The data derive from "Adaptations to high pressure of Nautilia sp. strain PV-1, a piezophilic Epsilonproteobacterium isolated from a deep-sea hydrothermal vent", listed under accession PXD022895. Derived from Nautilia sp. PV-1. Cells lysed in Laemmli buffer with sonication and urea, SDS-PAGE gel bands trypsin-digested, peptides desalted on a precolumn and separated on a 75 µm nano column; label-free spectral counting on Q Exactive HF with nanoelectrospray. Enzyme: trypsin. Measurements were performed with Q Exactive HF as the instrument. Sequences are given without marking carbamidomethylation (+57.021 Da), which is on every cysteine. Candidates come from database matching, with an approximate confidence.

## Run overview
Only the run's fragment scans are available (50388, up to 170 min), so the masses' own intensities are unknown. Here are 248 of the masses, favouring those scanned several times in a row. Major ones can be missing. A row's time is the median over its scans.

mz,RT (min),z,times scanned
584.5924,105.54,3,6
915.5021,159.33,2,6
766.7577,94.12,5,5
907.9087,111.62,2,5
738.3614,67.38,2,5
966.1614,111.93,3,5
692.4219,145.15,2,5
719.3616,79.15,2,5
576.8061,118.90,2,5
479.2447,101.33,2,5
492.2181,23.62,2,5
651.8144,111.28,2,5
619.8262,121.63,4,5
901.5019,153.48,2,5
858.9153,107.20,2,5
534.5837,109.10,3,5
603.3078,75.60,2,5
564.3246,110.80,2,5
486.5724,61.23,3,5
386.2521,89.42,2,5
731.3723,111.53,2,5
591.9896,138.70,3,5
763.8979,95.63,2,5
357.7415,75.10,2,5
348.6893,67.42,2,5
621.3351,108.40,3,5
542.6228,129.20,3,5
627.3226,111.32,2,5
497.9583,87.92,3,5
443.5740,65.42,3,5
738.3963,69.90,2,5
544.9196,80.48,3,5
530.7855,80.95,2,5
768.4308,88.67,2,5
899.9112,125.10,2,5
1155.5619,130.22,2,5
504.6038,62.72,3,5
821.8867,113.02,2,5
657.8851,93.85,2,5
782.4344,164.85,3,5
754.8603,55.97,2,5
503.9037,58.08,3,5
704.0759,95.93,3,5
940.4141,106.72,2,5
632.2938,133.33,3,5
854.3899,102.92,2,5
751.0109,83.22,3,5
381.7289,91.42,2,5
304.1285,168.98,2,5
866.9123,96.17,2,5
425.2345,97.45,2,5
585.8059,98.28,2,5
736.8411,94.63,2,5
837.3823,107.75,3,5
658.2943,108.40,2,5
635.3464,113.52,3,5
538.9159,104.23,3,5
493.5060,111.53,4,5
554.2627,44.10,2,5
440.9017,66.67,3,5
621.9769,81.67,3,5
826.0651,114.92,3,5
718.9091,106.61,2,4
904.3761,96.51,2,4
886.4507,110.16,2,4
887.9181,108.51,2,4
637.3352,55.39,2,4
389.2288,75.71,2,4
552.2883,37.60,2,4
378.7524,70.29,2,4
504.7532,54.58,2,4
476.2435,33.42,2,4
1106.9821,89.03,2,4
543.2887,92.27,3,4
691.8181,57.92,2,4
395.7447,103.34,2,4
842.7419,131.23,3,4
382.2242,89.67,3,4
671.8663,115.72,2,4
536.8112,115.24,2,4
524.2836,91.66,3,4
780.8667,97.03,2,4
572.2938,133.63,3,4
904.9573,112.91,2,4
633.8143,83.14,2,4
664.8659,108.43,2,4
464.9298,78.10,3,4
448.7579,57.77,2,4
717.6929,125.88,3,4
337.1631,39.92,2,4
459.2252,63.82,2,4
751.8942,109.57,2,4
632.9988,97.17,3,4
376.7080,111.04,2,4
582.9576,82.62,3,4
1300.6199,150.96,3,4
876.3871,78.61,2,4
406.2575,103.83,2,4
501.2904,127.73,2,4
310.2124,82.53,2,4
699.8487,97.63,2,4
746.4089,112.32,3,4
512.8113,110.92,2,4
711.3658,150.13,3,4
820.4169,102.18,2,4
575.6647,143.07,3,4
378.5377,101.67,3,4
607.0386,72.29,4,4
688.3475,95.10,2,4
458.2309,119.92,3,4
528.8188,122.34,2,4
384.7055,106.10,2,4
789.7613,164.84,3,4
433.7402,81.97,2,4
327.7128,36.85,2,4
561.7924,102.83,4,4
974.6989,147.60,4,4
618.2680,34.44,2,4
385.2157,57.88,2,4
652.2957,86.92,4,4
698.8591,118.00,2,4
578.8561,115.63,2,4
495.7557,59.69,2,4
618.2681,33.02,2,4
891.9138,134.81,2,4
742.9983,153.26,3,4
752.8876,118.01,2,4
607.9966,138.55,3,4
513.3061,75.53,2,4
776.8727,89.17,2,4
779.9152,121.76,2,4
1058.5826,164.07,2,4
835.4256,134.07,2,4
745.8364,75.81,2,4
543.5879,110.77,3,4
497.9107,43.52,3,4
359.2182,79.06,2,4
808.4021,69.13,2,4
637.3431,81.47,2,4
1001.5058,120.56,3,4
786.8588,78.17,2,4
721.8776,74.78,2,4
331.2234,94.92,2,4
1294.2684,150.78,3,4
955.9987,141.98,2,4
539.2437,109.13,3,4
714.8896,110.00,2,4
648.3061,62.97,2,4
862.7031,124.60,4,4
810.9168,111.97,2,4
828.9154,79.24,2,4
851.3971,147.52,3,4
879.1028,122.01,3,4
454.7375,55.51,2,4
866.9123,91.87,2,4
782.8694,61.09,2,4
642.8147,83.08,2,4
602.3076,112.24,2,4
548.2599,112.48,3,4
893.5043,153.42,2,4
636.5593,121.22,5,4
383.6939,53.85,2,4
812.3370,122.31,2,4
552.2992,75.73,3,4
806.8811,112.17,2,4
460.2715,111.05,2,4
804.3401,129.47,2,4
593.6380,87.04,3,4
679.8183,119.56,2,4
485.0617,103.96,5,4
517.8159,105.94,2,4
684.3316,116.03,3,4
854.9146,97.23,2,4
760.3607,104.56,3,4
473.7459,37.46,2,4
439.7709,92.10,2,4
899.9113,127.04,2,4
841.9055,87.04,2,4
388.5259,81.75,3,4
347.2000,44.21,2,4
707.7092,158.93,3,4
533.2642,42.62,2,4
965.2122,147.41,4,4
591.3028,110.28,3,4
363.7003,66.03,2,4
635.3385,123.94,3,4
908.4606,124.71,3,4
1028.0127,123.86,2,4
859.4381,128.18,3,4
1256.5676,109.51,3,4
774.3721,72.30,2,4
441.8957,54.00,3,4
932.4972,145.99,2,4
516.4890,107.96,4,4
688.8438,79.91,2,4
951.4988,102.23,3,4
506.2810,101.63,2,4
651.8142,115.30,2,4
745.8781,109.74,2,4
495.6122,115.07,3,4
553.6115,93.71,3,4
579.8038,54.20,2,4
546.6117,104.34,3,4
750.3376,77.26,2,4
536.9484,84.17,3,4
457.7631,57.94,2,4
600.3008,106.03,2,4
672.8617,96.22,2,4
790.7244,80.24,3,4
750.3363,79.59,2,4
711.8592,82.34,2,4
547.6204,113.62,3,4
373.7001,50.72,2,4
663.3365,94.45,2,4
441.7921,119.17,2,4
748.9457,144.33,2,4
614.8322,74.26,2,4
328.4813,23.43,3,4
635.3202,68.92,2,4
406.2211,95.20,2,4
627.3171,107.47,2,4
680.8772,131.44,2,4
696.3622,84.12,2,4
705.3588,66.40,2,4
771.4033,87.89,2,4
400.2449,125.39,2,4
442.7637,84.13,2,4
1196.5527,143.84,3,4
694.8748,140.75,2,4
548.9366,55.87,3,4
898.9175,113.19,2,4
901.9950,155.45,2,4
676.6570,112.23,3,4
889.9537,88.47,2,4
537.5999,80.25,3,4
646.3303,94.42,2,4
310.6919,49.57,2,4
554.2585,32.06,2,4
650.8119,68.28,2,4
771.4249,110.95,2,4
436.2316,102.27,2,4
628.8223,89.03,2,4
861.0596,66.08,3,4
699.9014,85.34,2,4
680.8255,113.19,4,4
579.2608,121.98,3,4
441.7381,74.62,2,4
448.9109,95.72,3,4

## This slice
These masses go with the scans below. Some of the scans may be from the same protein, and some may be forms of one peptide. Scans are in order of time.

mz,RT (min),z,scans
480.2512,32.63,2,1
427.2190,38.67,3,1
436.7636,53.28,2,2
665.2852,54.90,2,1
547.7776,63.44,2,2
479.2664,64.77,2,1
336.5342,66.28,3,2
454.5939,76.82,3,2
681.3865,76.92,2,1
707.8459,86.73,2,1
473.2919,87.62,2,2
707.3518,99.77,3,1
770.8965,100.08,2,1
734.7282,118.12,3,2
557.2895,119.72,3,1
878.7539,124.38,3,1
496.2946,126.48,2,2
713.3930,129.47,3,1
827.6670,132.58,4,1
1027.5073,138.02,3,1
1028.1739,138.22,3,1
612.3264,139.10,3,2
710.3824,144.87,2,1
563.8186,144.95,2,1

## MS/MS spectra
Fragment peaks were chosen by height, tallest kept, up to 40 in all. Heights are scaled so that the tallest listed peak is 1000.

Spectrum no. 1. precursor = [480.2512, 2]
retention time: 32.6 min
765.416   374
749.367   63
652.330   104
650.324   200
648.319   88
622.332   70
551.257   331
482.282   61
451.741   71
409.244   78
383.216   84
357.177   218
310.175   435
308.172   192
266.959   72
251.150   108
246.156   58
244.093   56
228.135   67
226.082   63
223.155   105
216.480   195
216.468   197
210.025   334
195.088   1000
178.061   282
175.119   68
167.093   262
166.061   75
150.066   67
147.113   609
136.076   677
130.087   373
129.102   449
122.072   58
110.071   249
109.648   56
Annotated peaks: no assignments
Proposed peptide: unknown

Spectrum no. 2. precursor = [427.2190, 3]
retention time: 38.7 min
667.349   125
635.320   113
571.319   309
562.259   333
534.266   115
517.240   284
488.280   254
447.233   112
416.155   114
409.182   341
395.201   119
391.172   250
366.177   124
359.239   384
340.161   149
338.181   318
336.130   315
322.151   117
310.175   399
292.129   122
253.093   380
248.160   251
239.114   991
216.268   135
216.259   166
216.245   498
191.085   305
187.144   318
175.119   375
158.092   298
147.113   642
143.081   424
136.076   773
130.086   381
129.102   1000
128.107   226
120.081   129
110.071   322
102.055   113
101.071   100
Annotated peaks: 147.113 [y1 +K] | 310.175 [y2 +Y] | 447.233 [y3 +H] | 562.259 [y4 +D] | 534.266 [b4] | 129.102 [y1-18] | 130.086 [y1-17] | 517.240 [b4-17] | 366.177 [internal LDH] | 416.155 [internal DHY] | 101.071 [immonium Q] | 110.071 [immonium H] | 136.076 [immonium Y]
Proposed peptide: KYQNALDHYK [confident]

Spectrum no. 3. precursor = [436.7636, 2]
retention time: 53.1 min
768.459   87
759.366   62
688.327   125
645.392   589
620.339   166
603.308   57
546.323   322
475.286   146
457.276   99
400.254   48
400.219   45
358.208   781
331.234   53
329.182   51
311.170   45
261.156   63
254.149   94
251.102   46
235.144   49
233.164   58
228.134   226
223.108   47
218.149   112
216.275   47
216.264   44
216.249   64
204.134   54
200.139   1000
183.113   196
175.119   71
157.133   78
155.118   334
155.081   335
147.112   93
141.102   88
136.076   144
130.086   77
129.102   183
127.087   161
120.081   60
Annotated peaks: 147.112 [y1 +K] | 218.149 [y2 +A] | 331.234 [y3 +L] | 475.286 [y5 +GS] | 546.323 [y6 +A] | 645.392 [y7 +V] | 228.134 [b2 +NI] | 129.102 [y1-18] | 130.086 [y1-17] | 400.254 [y4-18] | 457.276 [y5-18] | 200.139 [a2] | 329.182 [internal AGSL]
Proposed peptide: NIVAGSLAK [confident]

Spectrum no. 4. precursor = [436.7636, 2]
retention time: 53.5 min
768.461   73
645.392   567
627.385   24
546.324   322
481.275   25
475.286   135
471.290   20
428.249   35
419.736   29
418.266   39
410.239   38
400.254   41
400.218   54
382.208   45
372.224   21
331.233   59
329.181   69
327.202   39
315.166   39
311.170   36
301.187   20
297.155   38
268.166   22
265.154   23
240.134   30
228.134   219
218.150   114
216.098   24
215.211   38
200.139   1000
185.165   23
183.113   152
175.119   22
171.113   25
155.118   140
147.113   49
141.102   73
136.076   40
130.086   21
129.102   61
The same precursor as scan 3 and at about the same time. Shared peaks include that scan's b2, y1, y2, y3, y5, y6 and y7.
Annotated peaks: 147.113 [y1 +K] | 218.150 [y2 +A] | 331.233 [y3 +L] | 418.266 [y4 +S] | 475.286 [y5 +G] | 546.324 [y6 +A] | 645.392 [y7 +V] | 228.134 [b2 +NI] | 327.202 [b3 +V] | 129.102 [y1-18] | 130.086 [y1-17] | 400.254 [y4-18] | 265.154 [y6-17^2+] | 627.385 [y7-18] | 200.139 [a2] | 428.249 [parent-17^2+] | 171.113 [internal VA] | 216.098 [internal AGS] | 315.166 [internal VAGS] | 329.181 [internal AGSL]
Proposed peptide: NIVAGSLAK [confident]

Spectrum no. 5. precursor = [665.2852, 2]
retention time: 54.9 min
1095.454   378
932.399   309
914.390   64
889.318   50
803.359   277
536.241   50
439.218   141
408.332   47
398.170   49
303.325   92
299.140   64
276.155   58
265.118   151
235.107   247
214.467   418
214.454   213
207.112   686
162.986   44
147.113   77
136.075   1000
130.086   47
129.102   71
Annotated peaks: 147.113 [y1 +K] | 276.155 [y2 +E] | 439.218 [y3 +Y] | 803.359 [y6 +SYN] | 932.399 [y7 +E] | 1095.454 [y8 +Y] | 235.107 [b2 +AY] | 398.170 [b3 +Y] | 129.102 [y1-18] | 130.086 [y1-17] | 914.390 [y7-18] | 207.112 [a2] | 136.075 [immonium Y]
Proposed peptide: AYYESYNYEK [confident]

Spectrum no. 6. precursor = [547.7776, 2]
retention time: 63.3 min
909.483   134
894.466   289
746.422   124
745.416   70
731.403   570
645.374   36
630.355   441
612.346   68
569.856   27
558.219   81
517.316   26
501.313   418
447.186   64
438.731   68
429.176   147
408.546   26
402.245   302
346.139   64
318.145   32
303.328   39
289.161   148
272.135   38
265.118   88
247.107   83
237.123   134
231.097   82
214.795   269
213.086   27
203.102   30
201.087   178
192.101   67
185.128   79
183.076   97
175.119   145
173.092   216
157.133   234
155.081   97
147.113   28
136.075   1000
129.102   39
Annotated peaks: 175.119 [y1 +R] | 289.161 [y2 +N] | 402.245 [y3 +L] | 501.313 [y4 +V] | 630.355 [y5 +E] | 731.403 [y6 +T] | 894.466 [y7 +Y] | 201.087 [b2 +EA] | 272.135 [y2-17] | 612.346 [y5-18] | 438.731 [y7-18^2+] | 183.076 [b2-18] | 346.139 [b3-18] | 447.186 [b4-18] | 173.092 [a2] | 203.102 [internal TE-28] | 213.086 [internal TE-18] | 231.097 [internal TE] | 237.123 [internal YT-28] | 247.107 [internal YT-18] | 265.118 [internal YT] | 136.075 [immonium Y]
Proposed peptide: EAYTEVLNR [confident]

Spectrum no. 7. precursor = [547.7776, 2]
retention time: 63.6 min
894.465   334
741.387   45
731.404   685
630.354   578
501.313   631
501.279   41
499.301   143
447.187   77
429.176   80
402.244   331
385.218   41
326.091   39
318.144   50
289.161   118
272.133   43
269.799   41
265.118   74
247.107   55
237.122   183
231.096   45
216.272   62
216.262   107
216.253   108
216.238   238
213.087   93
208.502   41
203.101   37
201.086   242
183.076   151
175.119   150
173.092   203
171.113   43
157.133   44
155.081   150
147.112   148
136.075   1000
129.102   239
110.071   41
The same precursor as scan 6 and at about the same time. Recurring here: scan 6's b2, y1, y2, y3, y4, y5, y6 and y7.
Annotated peaks: 175.119 [y1 +R] | 289.161 [y2 +N] | 402.244 [y3 +L] | 501.313 [y4 +V] | 630.354 [y5 +E] | 731.404 [y6 +T] | 894.465 [y7 +Y] | 201.086 [b2 +EA] | 272.133 [y2-17] | 385.218 [y3-17] | 183.076 [b2-18] | 447.187 [b4-18] | 173.092 [a2] | 203.101 [internal TE-28] | 213.087 [internal TE-18] | 231.096 [internal TE] | 237.122 [internal YT-28] | 247.107 [internal YT-18] | 265.118 [internal YT] | 136.075 [immonium Y]
Proposed peptide: EAYTEVLNR [confident]

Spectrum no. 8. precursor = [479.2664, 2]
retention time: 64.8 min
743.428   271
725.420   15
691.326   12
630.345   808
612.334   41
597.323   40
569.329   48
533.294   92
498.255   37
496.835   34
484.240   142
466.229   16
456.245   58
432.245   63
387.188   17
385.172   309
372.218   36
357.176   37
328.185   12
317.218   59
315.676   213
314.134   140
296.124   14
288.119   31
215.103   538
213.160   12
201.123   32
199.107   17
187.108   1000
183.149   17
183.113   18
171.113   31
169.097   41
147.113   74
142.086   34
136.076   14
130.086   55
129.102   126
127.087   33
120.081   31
Annotated peaks: 147.113 [y1 +K] | 317.218 [y3 +AV] | 432.245 [y4 +D] | 533.294 [y5 +T] | 630.345 [y6 +P] | 315.676 [y6^2+] | 743.428 [y7 +L] | 372.218 [y7^2+] | 215.103 [b2 +DV] | 328.185 [b3 +L] | 129.102 [y1-18] | 130.086 [y1-17] | 612.334 [y6-18] | 725.420 [y7-18] | 187.108 [a2] | 171.113 [internal AV] | 199.107 [internal PT] | 213.160 [internal VL] | 288.119 [internal TDA] | 296.124 [internal PTD-18] | 314.134 [internal PTD] | 385.172 [internal PTDA] | 387.188 [internal TDAV] | 484.240 [internal PTDAV]
Proposed peptide: DVLPTDAVK [confident]

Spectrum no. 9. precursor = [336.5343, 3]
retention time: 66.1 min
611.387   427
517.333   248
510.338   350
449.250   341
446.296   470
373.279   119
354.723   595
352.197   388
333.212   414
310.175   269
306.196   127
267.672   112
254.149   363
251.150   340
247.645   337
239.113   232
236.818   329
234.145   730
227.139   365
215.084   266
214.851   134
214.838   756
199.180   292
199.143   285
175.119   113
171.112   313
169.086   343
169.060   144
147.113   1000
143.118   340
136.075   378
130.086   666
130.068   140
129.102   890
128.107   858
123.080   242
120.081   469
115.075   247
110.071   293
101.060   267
Annotated peaks: 147.113 [y1 +K] | 373.279 [y3 +LI] | 510.338 [y4 +H] | 611.387 [y5 +T] | 306.196 [y5^2+] | 354.723 [y6^2+ +P] | 236.818 [y6^3+] | 129.102 [y1-18] | 130.086 [y1-17] | 169.060 [b2-18] | 352.197 [internal THL] | 449.250 [internal IPTH] | 110.071 [immonium H]
Proposed peptide: EGIPTHLIK [confident]

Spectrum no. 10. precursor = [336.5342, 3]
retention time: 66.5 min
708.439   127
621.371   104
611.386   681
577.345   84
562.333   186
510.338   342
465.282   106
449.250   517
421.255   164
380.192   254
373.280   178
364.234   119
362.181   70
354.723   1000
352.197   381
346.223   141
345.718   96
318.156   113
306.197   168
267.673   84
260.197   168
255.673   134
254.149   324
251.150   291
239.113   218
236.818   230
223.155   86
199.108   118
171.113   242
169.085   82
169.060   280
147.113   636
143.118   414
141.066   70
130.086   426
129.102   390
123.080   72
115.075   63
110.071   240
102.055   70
The same precursor as scan 9 and at about the same time. The peaks in common include that scan's y1, y3, y4, y5, y5^2+, y6^2+ and y6^3+.
Annotated peaks: 147.113 [y1 +K] | 260.197 [y2 +I] | 373.280 [y3 +L] | 510.338 [y4 +H] | 255.673 [y4^2+] | 611.386 [y5 +T] | 306.197 [y5^2+] | 708.439 [y6 +P] | 354.723 [y6^2+] | 236.818 [y6^3+] | 129.102 [y1-18] | 130.086 [y1-17] | 345.718 [y6-18^2+] | 169.060 [b2-18] | 102.055 [a1] | 143.118 [internal GI-28] | 171.113 [internal GI] | 199.108 [internal PT] | 223.155 [internal HL-28] | 239.113 [internal TH] | 251.150 [internal HL] | 352.197 [internal THL] | 364.234 [internal HLI] | 449.250 [internal IPTH] | 465.282 [internal THLI] | 562.333 [internal PTHLI] | 110.071 [immonium H]
Proposed peptide: EGIPTHLIK [confident]

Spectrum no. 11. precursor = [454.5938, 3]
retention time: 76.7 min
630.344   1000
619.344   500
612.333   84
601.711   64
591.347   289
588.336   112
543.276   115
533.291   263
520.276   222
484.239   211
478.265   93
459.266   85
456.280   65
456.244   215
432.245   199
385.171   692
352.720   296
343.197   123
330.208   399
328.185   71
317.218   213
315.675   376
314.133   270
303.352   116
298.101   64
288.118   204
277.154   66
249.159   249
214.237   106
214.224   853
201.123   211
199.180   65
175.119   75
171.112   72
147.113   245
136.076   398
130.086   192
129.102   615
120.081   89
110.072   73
Against scan 8, this peptide measures about 404.24 Da heavier. The peaks in common include scan 8's y1, y3, y4, y5, y6 and y6^2+. Shifted by that mass: that scan's b2 to 619.344 (b5 here).
Annotated peaks: 147.113 [y1 +K] | 317.218 [y3 +AV] | 432.245 [y4 +D] | 533.291 [y5 +T] | 630.344 [y6 +P] | 315.675 [y6^2+] | 277.154 [b2 +LY] | 520.276 [b4 +KD] | 619.344 [b5 +V] | 129.102 [y1-18] | 130.086 [y1-17] | 612.333 [y6-18] | 249.159 [a2] | 591.347 [a5] | 171.112 [internal AV] | 288.118 [internal TDA] | 314.133 [internal PTD] | 328.185 [internal DVL] | 343.197 [internal KDV] | 385.171 [internal PTDA] | 456.280 [internal KDVL] | 484.239 [internal PTDAV] | 136.076 [immonium Y]
Proposed peptide: LYKDVLPTDAVK [confident]

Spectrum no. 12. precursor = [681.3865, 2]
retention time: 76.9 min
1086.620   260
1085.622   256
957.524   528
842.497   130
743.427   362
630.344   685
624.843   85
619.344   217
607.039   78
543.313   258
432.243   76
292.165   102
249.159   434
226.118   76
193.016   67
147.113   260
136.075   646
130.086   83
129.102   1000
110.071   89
Same neutral mass as scan 11, in a different charge state and at about the same time. Recurring here: that scan's b5, y1, y4 and y6.
Annotated peaks: 147.113 [y1 +K] | 432.243 [y4 +DAV] | 630.344 [y6 +PT] | 743.427 [y7 +L] | 842.497 [y8 +V] | 957.524 [y9 +D] | 1085.622 [y10 +K] | 543.313 [y10^2+] | 624.843 [y11^2+ +Y] | 619.344 [b5] | 129.102 [y1-18] | 130.086 [y1-17] | 249.159 [a2] | 292.165 [internal YK] | 136.075 [immonium Y] | 1086.620 [y10 isotope]
Proposed peptide: LYKDVLPTDAVK [confident]

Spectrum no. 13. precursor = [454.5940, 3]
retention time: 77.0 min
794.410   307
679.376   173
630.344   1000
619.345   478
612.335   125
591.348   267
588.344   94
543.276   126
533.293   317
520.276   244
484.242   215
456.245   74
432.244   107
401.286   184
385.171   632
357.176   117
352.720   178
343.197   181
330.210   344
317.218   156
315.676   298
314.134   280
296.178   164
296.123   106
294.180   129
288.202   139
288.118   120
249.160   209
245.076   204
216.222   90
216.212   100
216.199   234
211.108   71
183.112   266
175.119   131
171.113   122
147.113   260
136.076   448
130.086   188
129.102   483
Same precursor as scan 11 and at about the same time. Shared peaks include scan 11's b4, b5, y1, y3, y4, y5, y6 and y6^2+.
Annotated peaks: 147.113 [y1 +K] | 317.218 [y3 +AV] | 432.244 [y4 +D] | 533.293 [y5 +T] | 630.344 [y6 +P] | 315.676 [y6^2+] | 520.276 [b4] | 619.345 [b5 +V] | 129.102 [y1-18] | 130.086 [y1-17] | 612.335 [y6-18] | 249.160 [a2] | 591.348 [a5] | 171.113 [internal AV] | 288.118 [internal TDA] | 296.123 [internal PTD-18] | 314.134 [internal PTD] | 343.197 [internal KDV] | 385.171 [internal PTDA] | 484.242 [internal PTDAV] | 136.076 [immonium Y]
Proposed peptide: LYKDVLPTDAVK [confident]

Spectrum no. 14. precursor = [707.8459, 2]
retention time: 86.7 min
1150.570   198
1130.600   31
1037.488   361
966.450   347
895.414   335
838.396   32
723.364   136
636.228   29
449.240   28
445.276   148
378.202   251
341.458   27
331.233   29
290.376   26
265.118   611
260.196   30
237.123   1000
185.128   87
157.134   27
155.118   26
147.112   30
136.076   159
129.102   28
Annotated peaks: 147.112 [y1 +K] | 260.196 [y2 +L] | 331.233 [y3 +A] | 445.276 [y4 +N] | 723.364 [y6 +YD] | 838.396 [y7 +D] | 895.414 [y8 +G] | 966.450 [y9 +A] | 1037.488 [y10 +A] | 1150.570 [y11 +L] | 265.118 [b2 +TY] | 378.202 [b3 +L] | 449.240 [b4 +A] | 129.102 [y1-18] | 237.123 [a2] | 157.134 [internal LA-28] | 185.128 [internal LA] | 136.076 [immonium Y]
Proposed peptide: TYLAAGDYDNALK [confident]

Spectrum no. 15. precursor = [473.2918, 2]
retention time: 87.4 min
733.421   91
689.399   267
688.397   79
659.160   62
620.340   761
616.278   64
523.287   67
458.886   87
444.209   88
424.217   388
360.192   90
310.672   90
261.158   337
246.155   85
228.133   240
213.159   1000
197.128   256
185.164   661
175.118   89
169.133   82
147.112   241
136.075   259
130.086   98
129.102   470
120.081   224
Annotated peaks: 147.112 [y1 +K] | 261.158 [y2 +N] | 424.217 [y3 +Y] | 523.287 [y4 +V] | 620.340 [y5 +P] | 310.672 [y5^2+] | 733.421 [y6 +I] | 213.159 [b2 +VL] | 129.102 [y1-18] | 130.086 [y1-17] | 185.164 [a2] | 169.133 [internal PV-28] | 197.128 [internal PV] | 360.192 [internal PVY] | 136.075 [immonium Y]
Proposed peptide: VLIPVYNK [confident]

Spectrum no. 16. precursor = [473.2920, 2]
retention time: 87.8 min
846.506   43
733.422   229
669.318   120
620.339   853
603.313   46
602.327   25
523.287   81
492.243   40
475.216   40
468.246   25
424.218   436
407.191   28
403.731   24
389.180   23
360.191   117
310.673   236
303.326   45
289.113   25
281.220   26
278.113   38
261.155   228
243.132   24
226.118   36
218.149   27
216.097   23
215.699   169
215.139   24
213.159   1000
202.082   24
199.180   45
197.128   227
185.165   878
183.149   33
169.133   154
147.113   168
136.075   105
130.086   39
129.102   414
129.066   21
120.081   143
Same precursor as scan 15 and at about the same time. Shared peaks include scan 15's b2, y1, y2, y3, y4, y5, y5^2+ and y6.
Annotated peaks: 147.113 [y1 +K] | 261.155 [y2 +N] | 424.218 [y3 +Y] | 523.287 [y4 +V] | 620.339 [y5 +P] | 310.673 [y5^2+] | 733.422 [y6 +I] | 846.506 [y7 +L] | 213.159 [b2 +VL] | 129.102 [y1-18] | 130.086 [y1-17] | 407.191 [y3-17] | 603.313 [y5-17] | 185.165 [a2] | 169.133 [internal PV-28] | 197.128 [internal PV] | 278.113 [internal YN] | 360.191 [internal PVY] | 136.075 [immonium Y]
Proposed peptide: VLIPVYNK [confident]

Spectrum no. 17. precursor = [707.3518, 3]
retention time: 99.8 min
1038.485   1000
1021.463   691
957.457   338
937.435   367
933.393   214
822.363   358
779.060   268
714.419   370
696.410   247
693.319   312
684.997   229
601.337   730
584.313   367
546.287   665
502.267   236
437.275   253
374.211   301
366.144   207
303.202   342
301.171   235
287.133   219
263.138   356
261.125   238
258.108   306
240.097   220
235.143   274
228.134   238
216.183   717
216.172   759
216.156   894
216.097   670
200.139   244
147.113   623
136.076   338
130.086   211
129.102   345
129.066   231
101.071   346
Annotated peaks: 147.113 [y1 +K] | 303.202 [y3 +GV] | 228.134 [b2 +QV] | 601.337 [b5 +IIM(ox)] | 714.419 [b6 +L] | 129.102 [y1-18] | 130.086 [y1-17] | 437.275 [b4-17] | 584.313 [b5-17] | 696.410 [b6-18] | 101.071 [a1] | 200.139 [a2] | 374.211 [internal IIM(ox)] | 502.267 [internal IM(ox)LQ]
Proposed peptide: QVIIM(ox)LQEQAAEMEADGVK with an M+1 precursor [probable]

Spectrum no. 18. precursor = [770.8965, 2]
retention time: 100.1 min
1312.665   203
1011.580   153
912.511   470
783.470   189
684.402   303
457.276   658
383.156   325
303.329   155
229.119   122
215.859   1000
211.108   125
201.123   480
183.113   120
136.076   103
Annotated peaks: 457.276 [y5] | 684.402 [y7 +NL] | 783.470 [y8 +V] | 912.511 [y9 +E] | 1011.580 [y10 +V] | 1312.665 [y13 +GDE] | 229.119 [b2 +EV] | 211.108 [b2-18] | 383.156 [b4-18] | 201.123 [a2]
Proposed peptide: EVGDEVEVNLPGGVK [probable]

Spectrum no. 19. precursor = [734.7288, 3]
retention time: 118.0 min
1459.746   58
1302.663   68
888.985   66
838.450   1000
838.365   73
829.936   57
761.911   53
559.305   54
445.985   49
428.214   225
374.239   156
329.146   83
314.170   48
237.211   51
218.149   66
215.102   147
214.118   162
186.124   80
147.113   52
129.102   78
Annotated peaks: 147.113 [y1 +K] | 218.149 [y2 +A] | 374.239 [y4 +GV] | 838.450 [y16^2+] | 215.102 [b2 +VD] | 314.170 [b3 +V] | 428.214 [b4 +N] | 129.102 [y1-18] | 829.936 [y16-17^2+] | 186.124 [internal VN-28] | 214.118 [internal VN] | 329.146 [internal DVN]
Proposed peptide: VDVNVPGCPPRPQAIIDGVAK [probable]

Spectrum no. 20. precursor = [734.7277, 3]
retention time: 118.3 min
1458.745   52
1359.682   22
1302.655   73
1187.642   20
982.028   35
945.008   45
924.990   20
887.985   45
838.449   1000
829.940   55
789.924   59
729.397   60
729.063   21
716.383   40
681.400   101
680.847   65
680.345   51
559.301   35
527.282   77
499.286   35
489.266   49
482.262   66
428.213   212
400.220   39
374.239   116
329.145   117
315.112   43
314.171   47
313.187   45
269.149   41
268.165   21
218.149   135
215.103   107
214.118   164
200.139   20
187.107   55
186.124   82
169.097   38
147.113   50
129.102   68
Same precursor as scan 19 and at about the same time. Recurring here: that scan's b2, b3, b4, y1, y2, y4 and y16^2+.
Annotated peaks: 147.113 [y1 +K] | 218.149 [y2 +A] | 374.239 [y4 +GV] | 489.266 [y5 +D] | 681.400 [y13^2+] | 789.924 [y15^2+ +GC] | 838.449 [y16^2+ +P] | 887.985 [y17^2+ +V] | 945.008 [y18^2+ +N] | 215.103 [b2 +VD] | 314.171 [b3 +V] | 428.213 [b4 +N] | 527.282 [b5 +V] | 129.102 [y1-18] | 200.139 [y2-18] | 829.940 [y16-17^2+] | 187.107 [a2] | 400.220 [a4] | 499.286 [a5] | 186.124 [internal VN-28] | 214.118 [internal VN] | 313.187 [internal VNV] | 315.112 [internal PGC] | 329.145 [internal DVN]
Proposed peptide: VDVNVPGCPPRPQAIIDGVAK [confident]

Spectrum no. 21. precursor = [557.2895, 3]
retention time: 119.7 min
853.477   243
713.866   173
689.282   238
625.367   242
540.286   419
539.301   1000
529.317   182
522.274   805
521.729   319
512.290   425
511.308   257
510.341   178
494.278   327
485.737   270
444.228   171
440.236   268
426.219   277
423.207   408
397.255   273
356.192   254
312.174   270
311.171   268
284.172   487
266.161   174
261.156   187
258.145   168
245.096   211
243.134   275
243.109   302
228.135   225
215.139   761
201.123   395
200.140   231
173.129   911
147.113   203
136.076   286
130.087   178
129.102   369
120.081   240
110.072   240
Annotated peaks: no assignments
Proposed peptide: no confident match

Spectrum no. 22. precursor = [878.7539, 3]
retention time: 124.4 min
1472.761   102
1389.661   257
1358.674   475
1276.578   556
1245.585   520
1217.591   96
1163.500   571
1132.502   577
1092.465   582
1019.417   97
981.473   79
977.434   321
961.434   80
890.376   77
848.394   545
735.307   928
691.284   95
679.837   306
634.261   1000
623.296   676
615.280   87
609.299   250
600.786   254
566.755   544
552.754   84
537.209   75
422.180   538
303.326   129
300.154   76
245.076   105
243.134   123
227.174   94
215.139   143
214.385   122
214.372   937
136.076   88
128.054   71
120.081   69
Annotated peaks: 422.180 [y3 +SCR] | 537.209 [y4 +D] | 634.261 [y5 +P] | 735.307 [y6 +T] | 848.394 [y7 +I] | 977.434 [y8 +E] | 1092.465 [y9 +D] | 1163.500 [y10 +A] | 1276.578 [y11 +L] | 1389.661 [y12 +I] | 243.134 [b2 +IE] | 961.434 [b8] | 1132.502 [b10 +GN] | 566.755 [b10^2+] | 1245.585 [b11 +I] | 623.296 [b11^2+] | 1358.674 [b12 +I] | 679.837 [b12^2+] | 215.139 [a2] | 1217.591 [a11] | 227.174 [internal II] | 245.076 [internal DE] | 300.154 [internal LAD] | 120.081 [immonium F]
Proposed peptide: IEFGRDENGNIILADEITPDSCR [confident]

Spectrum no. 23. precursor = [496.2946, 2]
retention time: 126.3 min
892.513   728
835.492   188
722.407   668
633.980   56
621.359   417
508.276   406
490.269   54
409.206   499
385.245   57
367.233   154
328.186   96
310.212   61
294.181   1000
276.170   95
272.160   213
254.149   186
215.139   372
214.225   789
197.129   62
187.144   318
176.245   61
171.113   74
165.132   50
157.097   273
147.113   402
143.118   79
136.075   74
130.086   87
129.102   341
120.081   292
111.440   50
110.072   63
Annotated peaks: 147.113 [y1 +K] | 294.181 [y2 +F] | 409.206 [y3 +D] | 508.276 [y4 +V] | 621.359 [y5 +L] | 722.407 [y6 +T] | 835.492 [y7 +L] | 892.513 [y8 +G] | 157.097 [b2 +VG] | 130.086 [y1-17] | 276.170 [y2-18] | 490.269 [y4-18] | 129.102 [a2] | 143.118 [internal GL-28] | 171.113 [internal GL] | 187.144 [internal LT-28] | 197.129 [internal LT-18] | 215.139 [internal LT] | 254.149 [internal GLT-18] | 272.160 [internal GLT] | 328.186 [internal LVD] | 385.245 [internal GLTL] | 120.081 [immonium F]
Proposed peptide: VGLTLVDFK [confident]

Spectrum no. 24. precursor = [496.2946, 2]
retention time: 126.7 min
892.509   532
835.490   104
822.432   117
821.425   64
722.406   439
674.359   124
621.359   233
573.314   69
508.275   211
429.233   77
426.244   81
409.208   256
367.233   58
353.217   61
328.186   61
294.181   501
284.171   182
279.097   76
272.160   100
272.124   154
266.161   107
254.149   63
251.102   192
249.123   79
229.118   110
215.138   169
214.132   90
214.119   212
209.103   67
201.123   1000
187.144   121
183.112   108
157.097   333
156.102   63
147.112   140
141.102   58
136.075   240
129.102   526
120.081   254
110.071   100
The same precursor as scan 23 and at about the same time. The peaks in common include that scan's y1, y2, y3, y4, y5, y6, y7 and y8.
Annotated peaks: 147.112 [y1 +K] | 294.181 [y2 +F] | 409.208 [y3 +D] | 508.275 [y4 +V] | 621.359 [y5 +L] | 722.406 [y6 +T] | 835.490 [y7 +L] | 892.509 [y8 +G] | 157.097 [b2 +VG] | 353.217 [b4-18] | 129.102 [a2] | 187.144 [internal LT-28] | 215.138 [internal LT] | 254.149 [internal GLT-18] | 272.160 [internal GLT] | 328.186 [internal LVD] | 429.233 [internal TLVD] | 120.081 [immonium F]
Proposed peptide: VGLTLVDFK [confident]

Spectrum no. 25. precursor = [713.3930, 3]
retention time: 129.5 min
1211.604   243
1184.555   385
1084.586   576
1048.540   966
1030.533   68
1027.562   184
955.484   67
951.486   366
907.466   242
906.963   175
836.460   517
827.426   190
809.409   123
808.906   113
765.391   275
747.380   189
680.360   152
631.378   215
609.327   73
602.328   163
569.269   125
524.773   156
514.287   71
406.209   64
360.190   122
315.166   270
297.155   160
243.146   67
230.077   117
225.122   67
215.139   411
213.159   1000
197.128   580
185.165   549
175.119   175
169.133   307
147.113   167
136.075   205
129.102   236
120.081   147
Annotated peaks: 175.119 [y1 +R] | 836.460 [y7] | 951.486 [y8 +N(deam)] | 1048.540 [y9 +P] | 524.773 [y9^2+] | 1211.604 [y10 +Y] | 808.906 [y13^2+ +YNK] | 906.963 [y15^2+ +PV] | 213.159 [b2 +VL] | 1030.533 [y9-18] | 185.165 [a2] | 169.133 [internal PV-28] | 197.128 [internal PV] | 215.139 [internal TL] | 243.146 [internal NK] | 360.190 [internal PVY] | 406.209 [internal YNK] | 569.269 [internal YNKY] | 602.328 [internal PVYNK] | 765.391 [internal PVYNKY] | 136.075 [immonium Y] | 809.409 [y13^2+ isotope] | 907.466 [y15^2+ isotope]
Proposed peptide: VLIPVYNKYPN(deam)GYTLNLR [confident]

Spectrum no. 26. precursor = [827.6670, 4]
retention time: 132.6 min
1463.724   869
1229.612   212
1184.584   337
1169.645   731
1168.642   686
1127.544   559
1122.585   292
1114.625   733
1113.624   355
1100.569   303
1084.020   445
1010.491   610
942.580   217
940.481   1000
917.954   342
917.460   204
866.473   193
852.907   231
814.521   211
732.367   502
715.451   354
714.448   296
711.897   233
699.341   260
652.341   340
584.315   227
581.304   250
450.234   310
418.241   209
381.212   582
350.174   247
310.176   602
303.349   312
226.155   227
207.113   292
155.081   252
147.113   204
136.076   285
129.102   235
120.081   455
Annotated peaks: 418.241 [y4] | 581.304 [y5 +Y] | 652.341 [y6 +A] | 866.473 [y8 +TI] | 1100.569 [y10 +SF] | 1229.612 [y11 +E] | 1463.724 [y13 +PH] | 732.367 [y13^2+] | 917.460 [y16^2+ +IQE] | 1010.491 [y18^2+ +GE] | 1084.020 [y19^2+ +F] | 1127.544 [y20^2+ +S] | 584.315 [b5] | 940.481 [b8 +EQV] | 1122.585 [b10-18] | 120.081 [immonium F] | 136.076 [immonium Y] | 917.954 [y16^2+ isotope]
Proposed peptide: AREINEQVLSFGEIQEPHESFTIAYGSVR with an M+1 precursor [probable]

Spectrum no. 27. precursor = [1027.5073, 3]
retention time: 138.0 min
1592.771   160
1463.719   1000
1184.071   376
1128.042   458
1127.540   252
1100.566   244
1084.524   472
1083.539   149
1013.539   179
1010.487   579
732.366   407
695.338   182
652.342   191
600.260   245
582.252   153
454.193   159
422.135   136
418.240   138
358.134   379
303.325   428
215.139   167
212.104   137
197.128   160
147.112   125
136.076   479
Annotated peaks: 418.240 [y4] | 652.342 [y6 +AY] | 1013.539 [y9 +FTI] | 1100.566 [y10 +S] | 1463.719 [y13 +PHE] | 732.366 [y13^2+] | 1592.771 [y14 +E] | 1010.487 [y18^2+] | 1127.540 [y20^2+ +SF] | 1184.071 [y21^2+ +L] | 1083.539 [y10-17] | 695.338 [b6-18] | 215.139 [a2] | 136.076 [immonium Y] | 1128.042 [y20^2+ isotope]
Proposed peptide: EINEQVLSFGEIQEPHESFTIAYGSVR with an M+1 precursor [probable]

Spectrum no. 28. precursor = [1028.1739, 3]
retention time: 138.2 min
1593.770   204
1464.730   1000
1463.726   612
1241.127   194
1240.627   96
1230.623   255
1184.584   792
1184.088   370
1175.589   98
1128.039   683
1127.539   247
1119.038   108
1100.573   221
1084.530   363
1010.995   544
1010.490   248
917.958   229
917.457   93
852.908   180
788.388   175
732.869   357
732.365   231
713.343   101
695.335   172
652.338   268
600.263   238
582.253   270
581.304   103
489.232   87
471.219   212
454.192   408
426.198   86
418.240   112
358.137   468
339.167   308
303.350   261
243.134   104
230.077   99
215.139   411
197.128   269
Annotated peaks: 418.240 [y4] | 581.304 [y5 +Y] | 652.338 [y6 +A] | 1100.573 [y10] | 1463.726 [y13 +PHE] | 732.365 [y13^2+] | 917.457 [y16^2+ +IQE] | 1010.490 [y18^2+ +GE] | 1127.539 [y20^2+ +SF] | 1184.088 [y21^2+ +L] | 243.134 [b2 +EI] | 713.343 [b6] | 1119.038 [y20-17^2+] | 339.167 [b3-18] | 695.335 [b6-18] | 215.139 [a2] | 471.219 [internal NEQV] | 732.869 [y13^2+ isotope] | 917.958 [y16^2+ isotope] | 1010.995 [y18^2+ isotope] | 1128.039 [y20^2+ isotope] | 1184.584 [y21^2+ isotope] | 1464.730 [y13 isotope]
Proposed peptide: EINEQVLSFGEIQEPHESFTIAYGSVR with an M+3 precursor [probable]

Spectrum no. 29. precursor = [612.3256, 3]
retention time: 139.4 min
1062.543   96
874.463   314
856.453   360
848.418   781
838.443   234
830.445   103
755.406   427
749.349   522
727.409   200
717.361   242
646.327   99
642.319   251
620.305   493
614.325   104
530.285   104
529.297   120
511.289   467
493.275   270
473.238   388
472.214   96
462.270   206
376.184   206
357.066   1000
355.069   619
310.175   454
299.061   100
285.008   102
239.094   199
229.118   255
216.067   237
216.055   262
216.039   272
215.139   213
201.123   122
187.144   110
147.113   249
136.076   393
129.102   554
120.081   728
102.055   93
Annotated peaks: 147.113 [y1 +K] | 310.175 [y2 +Y] | 473.238 [y3 +Y] | 620.305 [y4 +F] | 749.349 [y5 +E] | 848.418 [y6 +V] | 1062.543 [y8 +TI] | 529.297 [b5] | 874.463 [b8 +PFT] | 129.102 [y1-18] | 511.289 [b5-18] | 755.406 [b7-18] | 856.453 [b8-18] | 102.055 [a1] | 187.144 [internal TI-28] | 201.123 [internal VE-28] | 215.139 [internal TI] | 229.118 [internal VE] | 376.184 [internal VEF] | 120.081 [immonium F] | 136.076 [immonium Y]
Proposed peptide: EGTKLPFTIVEFYYK [confident]

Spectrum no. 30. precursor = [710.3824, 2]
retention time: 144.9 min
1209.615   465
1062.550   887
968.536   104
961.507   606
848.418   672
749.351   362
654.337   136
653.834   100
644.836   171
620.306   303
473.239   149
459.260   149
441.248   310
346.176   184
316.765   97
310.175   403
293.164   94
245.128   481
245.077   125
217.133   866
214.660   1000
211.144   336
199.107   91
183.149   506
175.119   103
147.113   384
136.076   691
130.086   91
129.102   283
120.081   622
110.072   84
Relative to scan 29, this peptide measures about 415.20 Da lighter. The peaks in common include that scan's y1, y2, y3, y4, y5, y6 and y8. Moved by the same mass: scan 29's b8 to 459.260 (b4 here).
Annotated peaks: 147.113 [y1 +K] | 310.175 [y2 +Y] | 473.239 [y3 +Y] | 620.306 [y4 +F] | 749.351 [y5 +E] | 848.418 [y6 +V] | 961.507 [y7 +I] | 1062.550 [y8 +T] | 1209.615 [y9 +F] | 653.834 [y10^2+ +P] | 211.144 [b2 +LP] | 459.260 [b4 +FT] | 129.102 [y1-18] | 130.086 [y1-17] | 644.836 [y10-18^2+] | 441.248 [b4-18] | 183.149 [a2] | 217.133 [internal PF-28] | 245.128 [internal PF] | 346.176 [internal PFT] | 120.081 [immonium F] | 136.076 [immonium Y] | 654.337 [y10^2+ isotope]
Proposed peptide: LPFTIVEFYYK [confident]

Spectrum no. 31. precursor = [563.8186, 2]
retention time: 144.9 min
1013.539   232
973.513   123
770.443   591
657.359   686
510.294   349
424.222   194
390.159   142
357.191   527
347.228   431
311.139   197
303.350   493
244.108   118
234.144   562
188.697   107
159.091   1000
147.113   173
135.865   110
Annotated peaks: 147.113 [y1 +K] | 234.144 [y2 +S] | 347.228 [y3 +L] | 510.294 [y4 +Y] | 657.359 [y5 +F] | 770.443 [y6 +L] | 1013.539 [y8 +GW] | 357.191 [b3 +LGW] | 244.108 [internal GW] | 311.139 [internal FY] | 424.222 [internal LFY] | 159.091 [immonium W]
Proposed peptide: LGWLFYLSK [confident]

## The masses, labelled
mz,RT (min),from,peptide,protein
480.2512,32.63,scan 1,unknown,-
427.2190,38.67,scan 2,KYQNALDHYK,TPR domain protein (B9L909)
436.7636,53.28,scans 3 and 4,NIVAGSLAK,purC
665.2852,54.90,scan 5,AYYESYNYEK,TPR domain protein (B9L909)
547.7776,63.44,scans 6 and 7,EAYTEVLNR,purC
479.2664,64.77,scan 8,DVLPTDAVK,Uncharacterized protein (B9L7U9)
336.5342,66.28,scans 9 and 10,EGIPTHLIK,purC
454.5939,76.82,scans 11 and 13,LYKDVLPTDAVK,Uncharacterized protein (B9L7U9)
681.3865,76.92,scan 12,LYKDVLPTDAVK,Uncharacterized protein (B9L7U9)
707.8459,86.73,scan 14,TYLAAGDYDNALK,TPR domain protein (B9L909)
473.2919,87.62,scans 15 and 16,VLIPVYNK,TPR domain protein (B9L909)
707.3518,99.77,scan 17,QVIIM(ox)LQEQAAEMEADGVK with an M+1 precursor,Uncharacterized protein (B9L7U9)
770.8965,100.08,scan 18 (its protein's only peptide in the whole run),EVGDEVEVNLPGGVK,greA (rests on one peptide)
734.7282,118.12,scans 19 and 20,VDVNVPGCPPRPQAIIDGVAK,Hydrogenase-4 component I (B9LA01)
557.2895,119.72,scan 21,unknown,-
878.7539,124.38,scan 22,IEFGRDENGNIILADEITPDSCR,purC
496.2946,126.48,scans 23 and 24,VGLTLVDFK,purC
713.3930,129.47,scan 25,VLIPVYNKYPN(deam)GYTLNLR,TPR domain protein (B9L909)
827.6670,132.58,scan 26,AREINEQVLSFGEIQEPHESFTIAYGSVR with an M+1 precursor,Uncharacterized protein (B9L7U9)
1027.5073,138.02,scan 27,EINEQVLSFGEIQEPHESFTIAYGSVR with an M+1 precursor,Uncharacterized protein (B9L7U9)
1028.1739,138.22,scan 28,EINEQVLSFGEIQEPHESFTIAYGSVR with an M+3 precursor,Uncharacterized protein (B9L7U9)
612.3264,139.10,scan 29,EGTKLPFTIVEFYYK,purC
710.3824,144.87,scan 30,LPFTIVEFYYK,purC
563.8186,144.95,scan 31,LGWLFYLSK,TPR domain protein (B9L909)

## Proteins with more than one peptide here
- Scans 2, 5, 14, 15, 16, 25 and 31: 6 peptides of TPR domain protein (NAMH_0706, B9L909, Nautilia profundicola). These scans cover residues 22-31, 41-77 and 96-108 of its 196 residues.
- Scans 3, 4, 6, 7, 9, 10, 22, 23, 24, 29 and 30: 7 peptides of Phosphoribosylaminoimidazole-succinocarboxamide synthase (purC, B9L8V5, Nautilia profundicola). These scans cover residues 61-69, 92-100, 106-120, 167-198 and 222-230 of its 235 residues.
- Scans 8, 11, 12, 13, 17, 26, 27 and 28: 5 peptides of Uncharacterized protein (NAMH_0283, B9L7U9, Nautilia profundicola). These scans cover residues 2-30 and 36-66 of its 96 residues.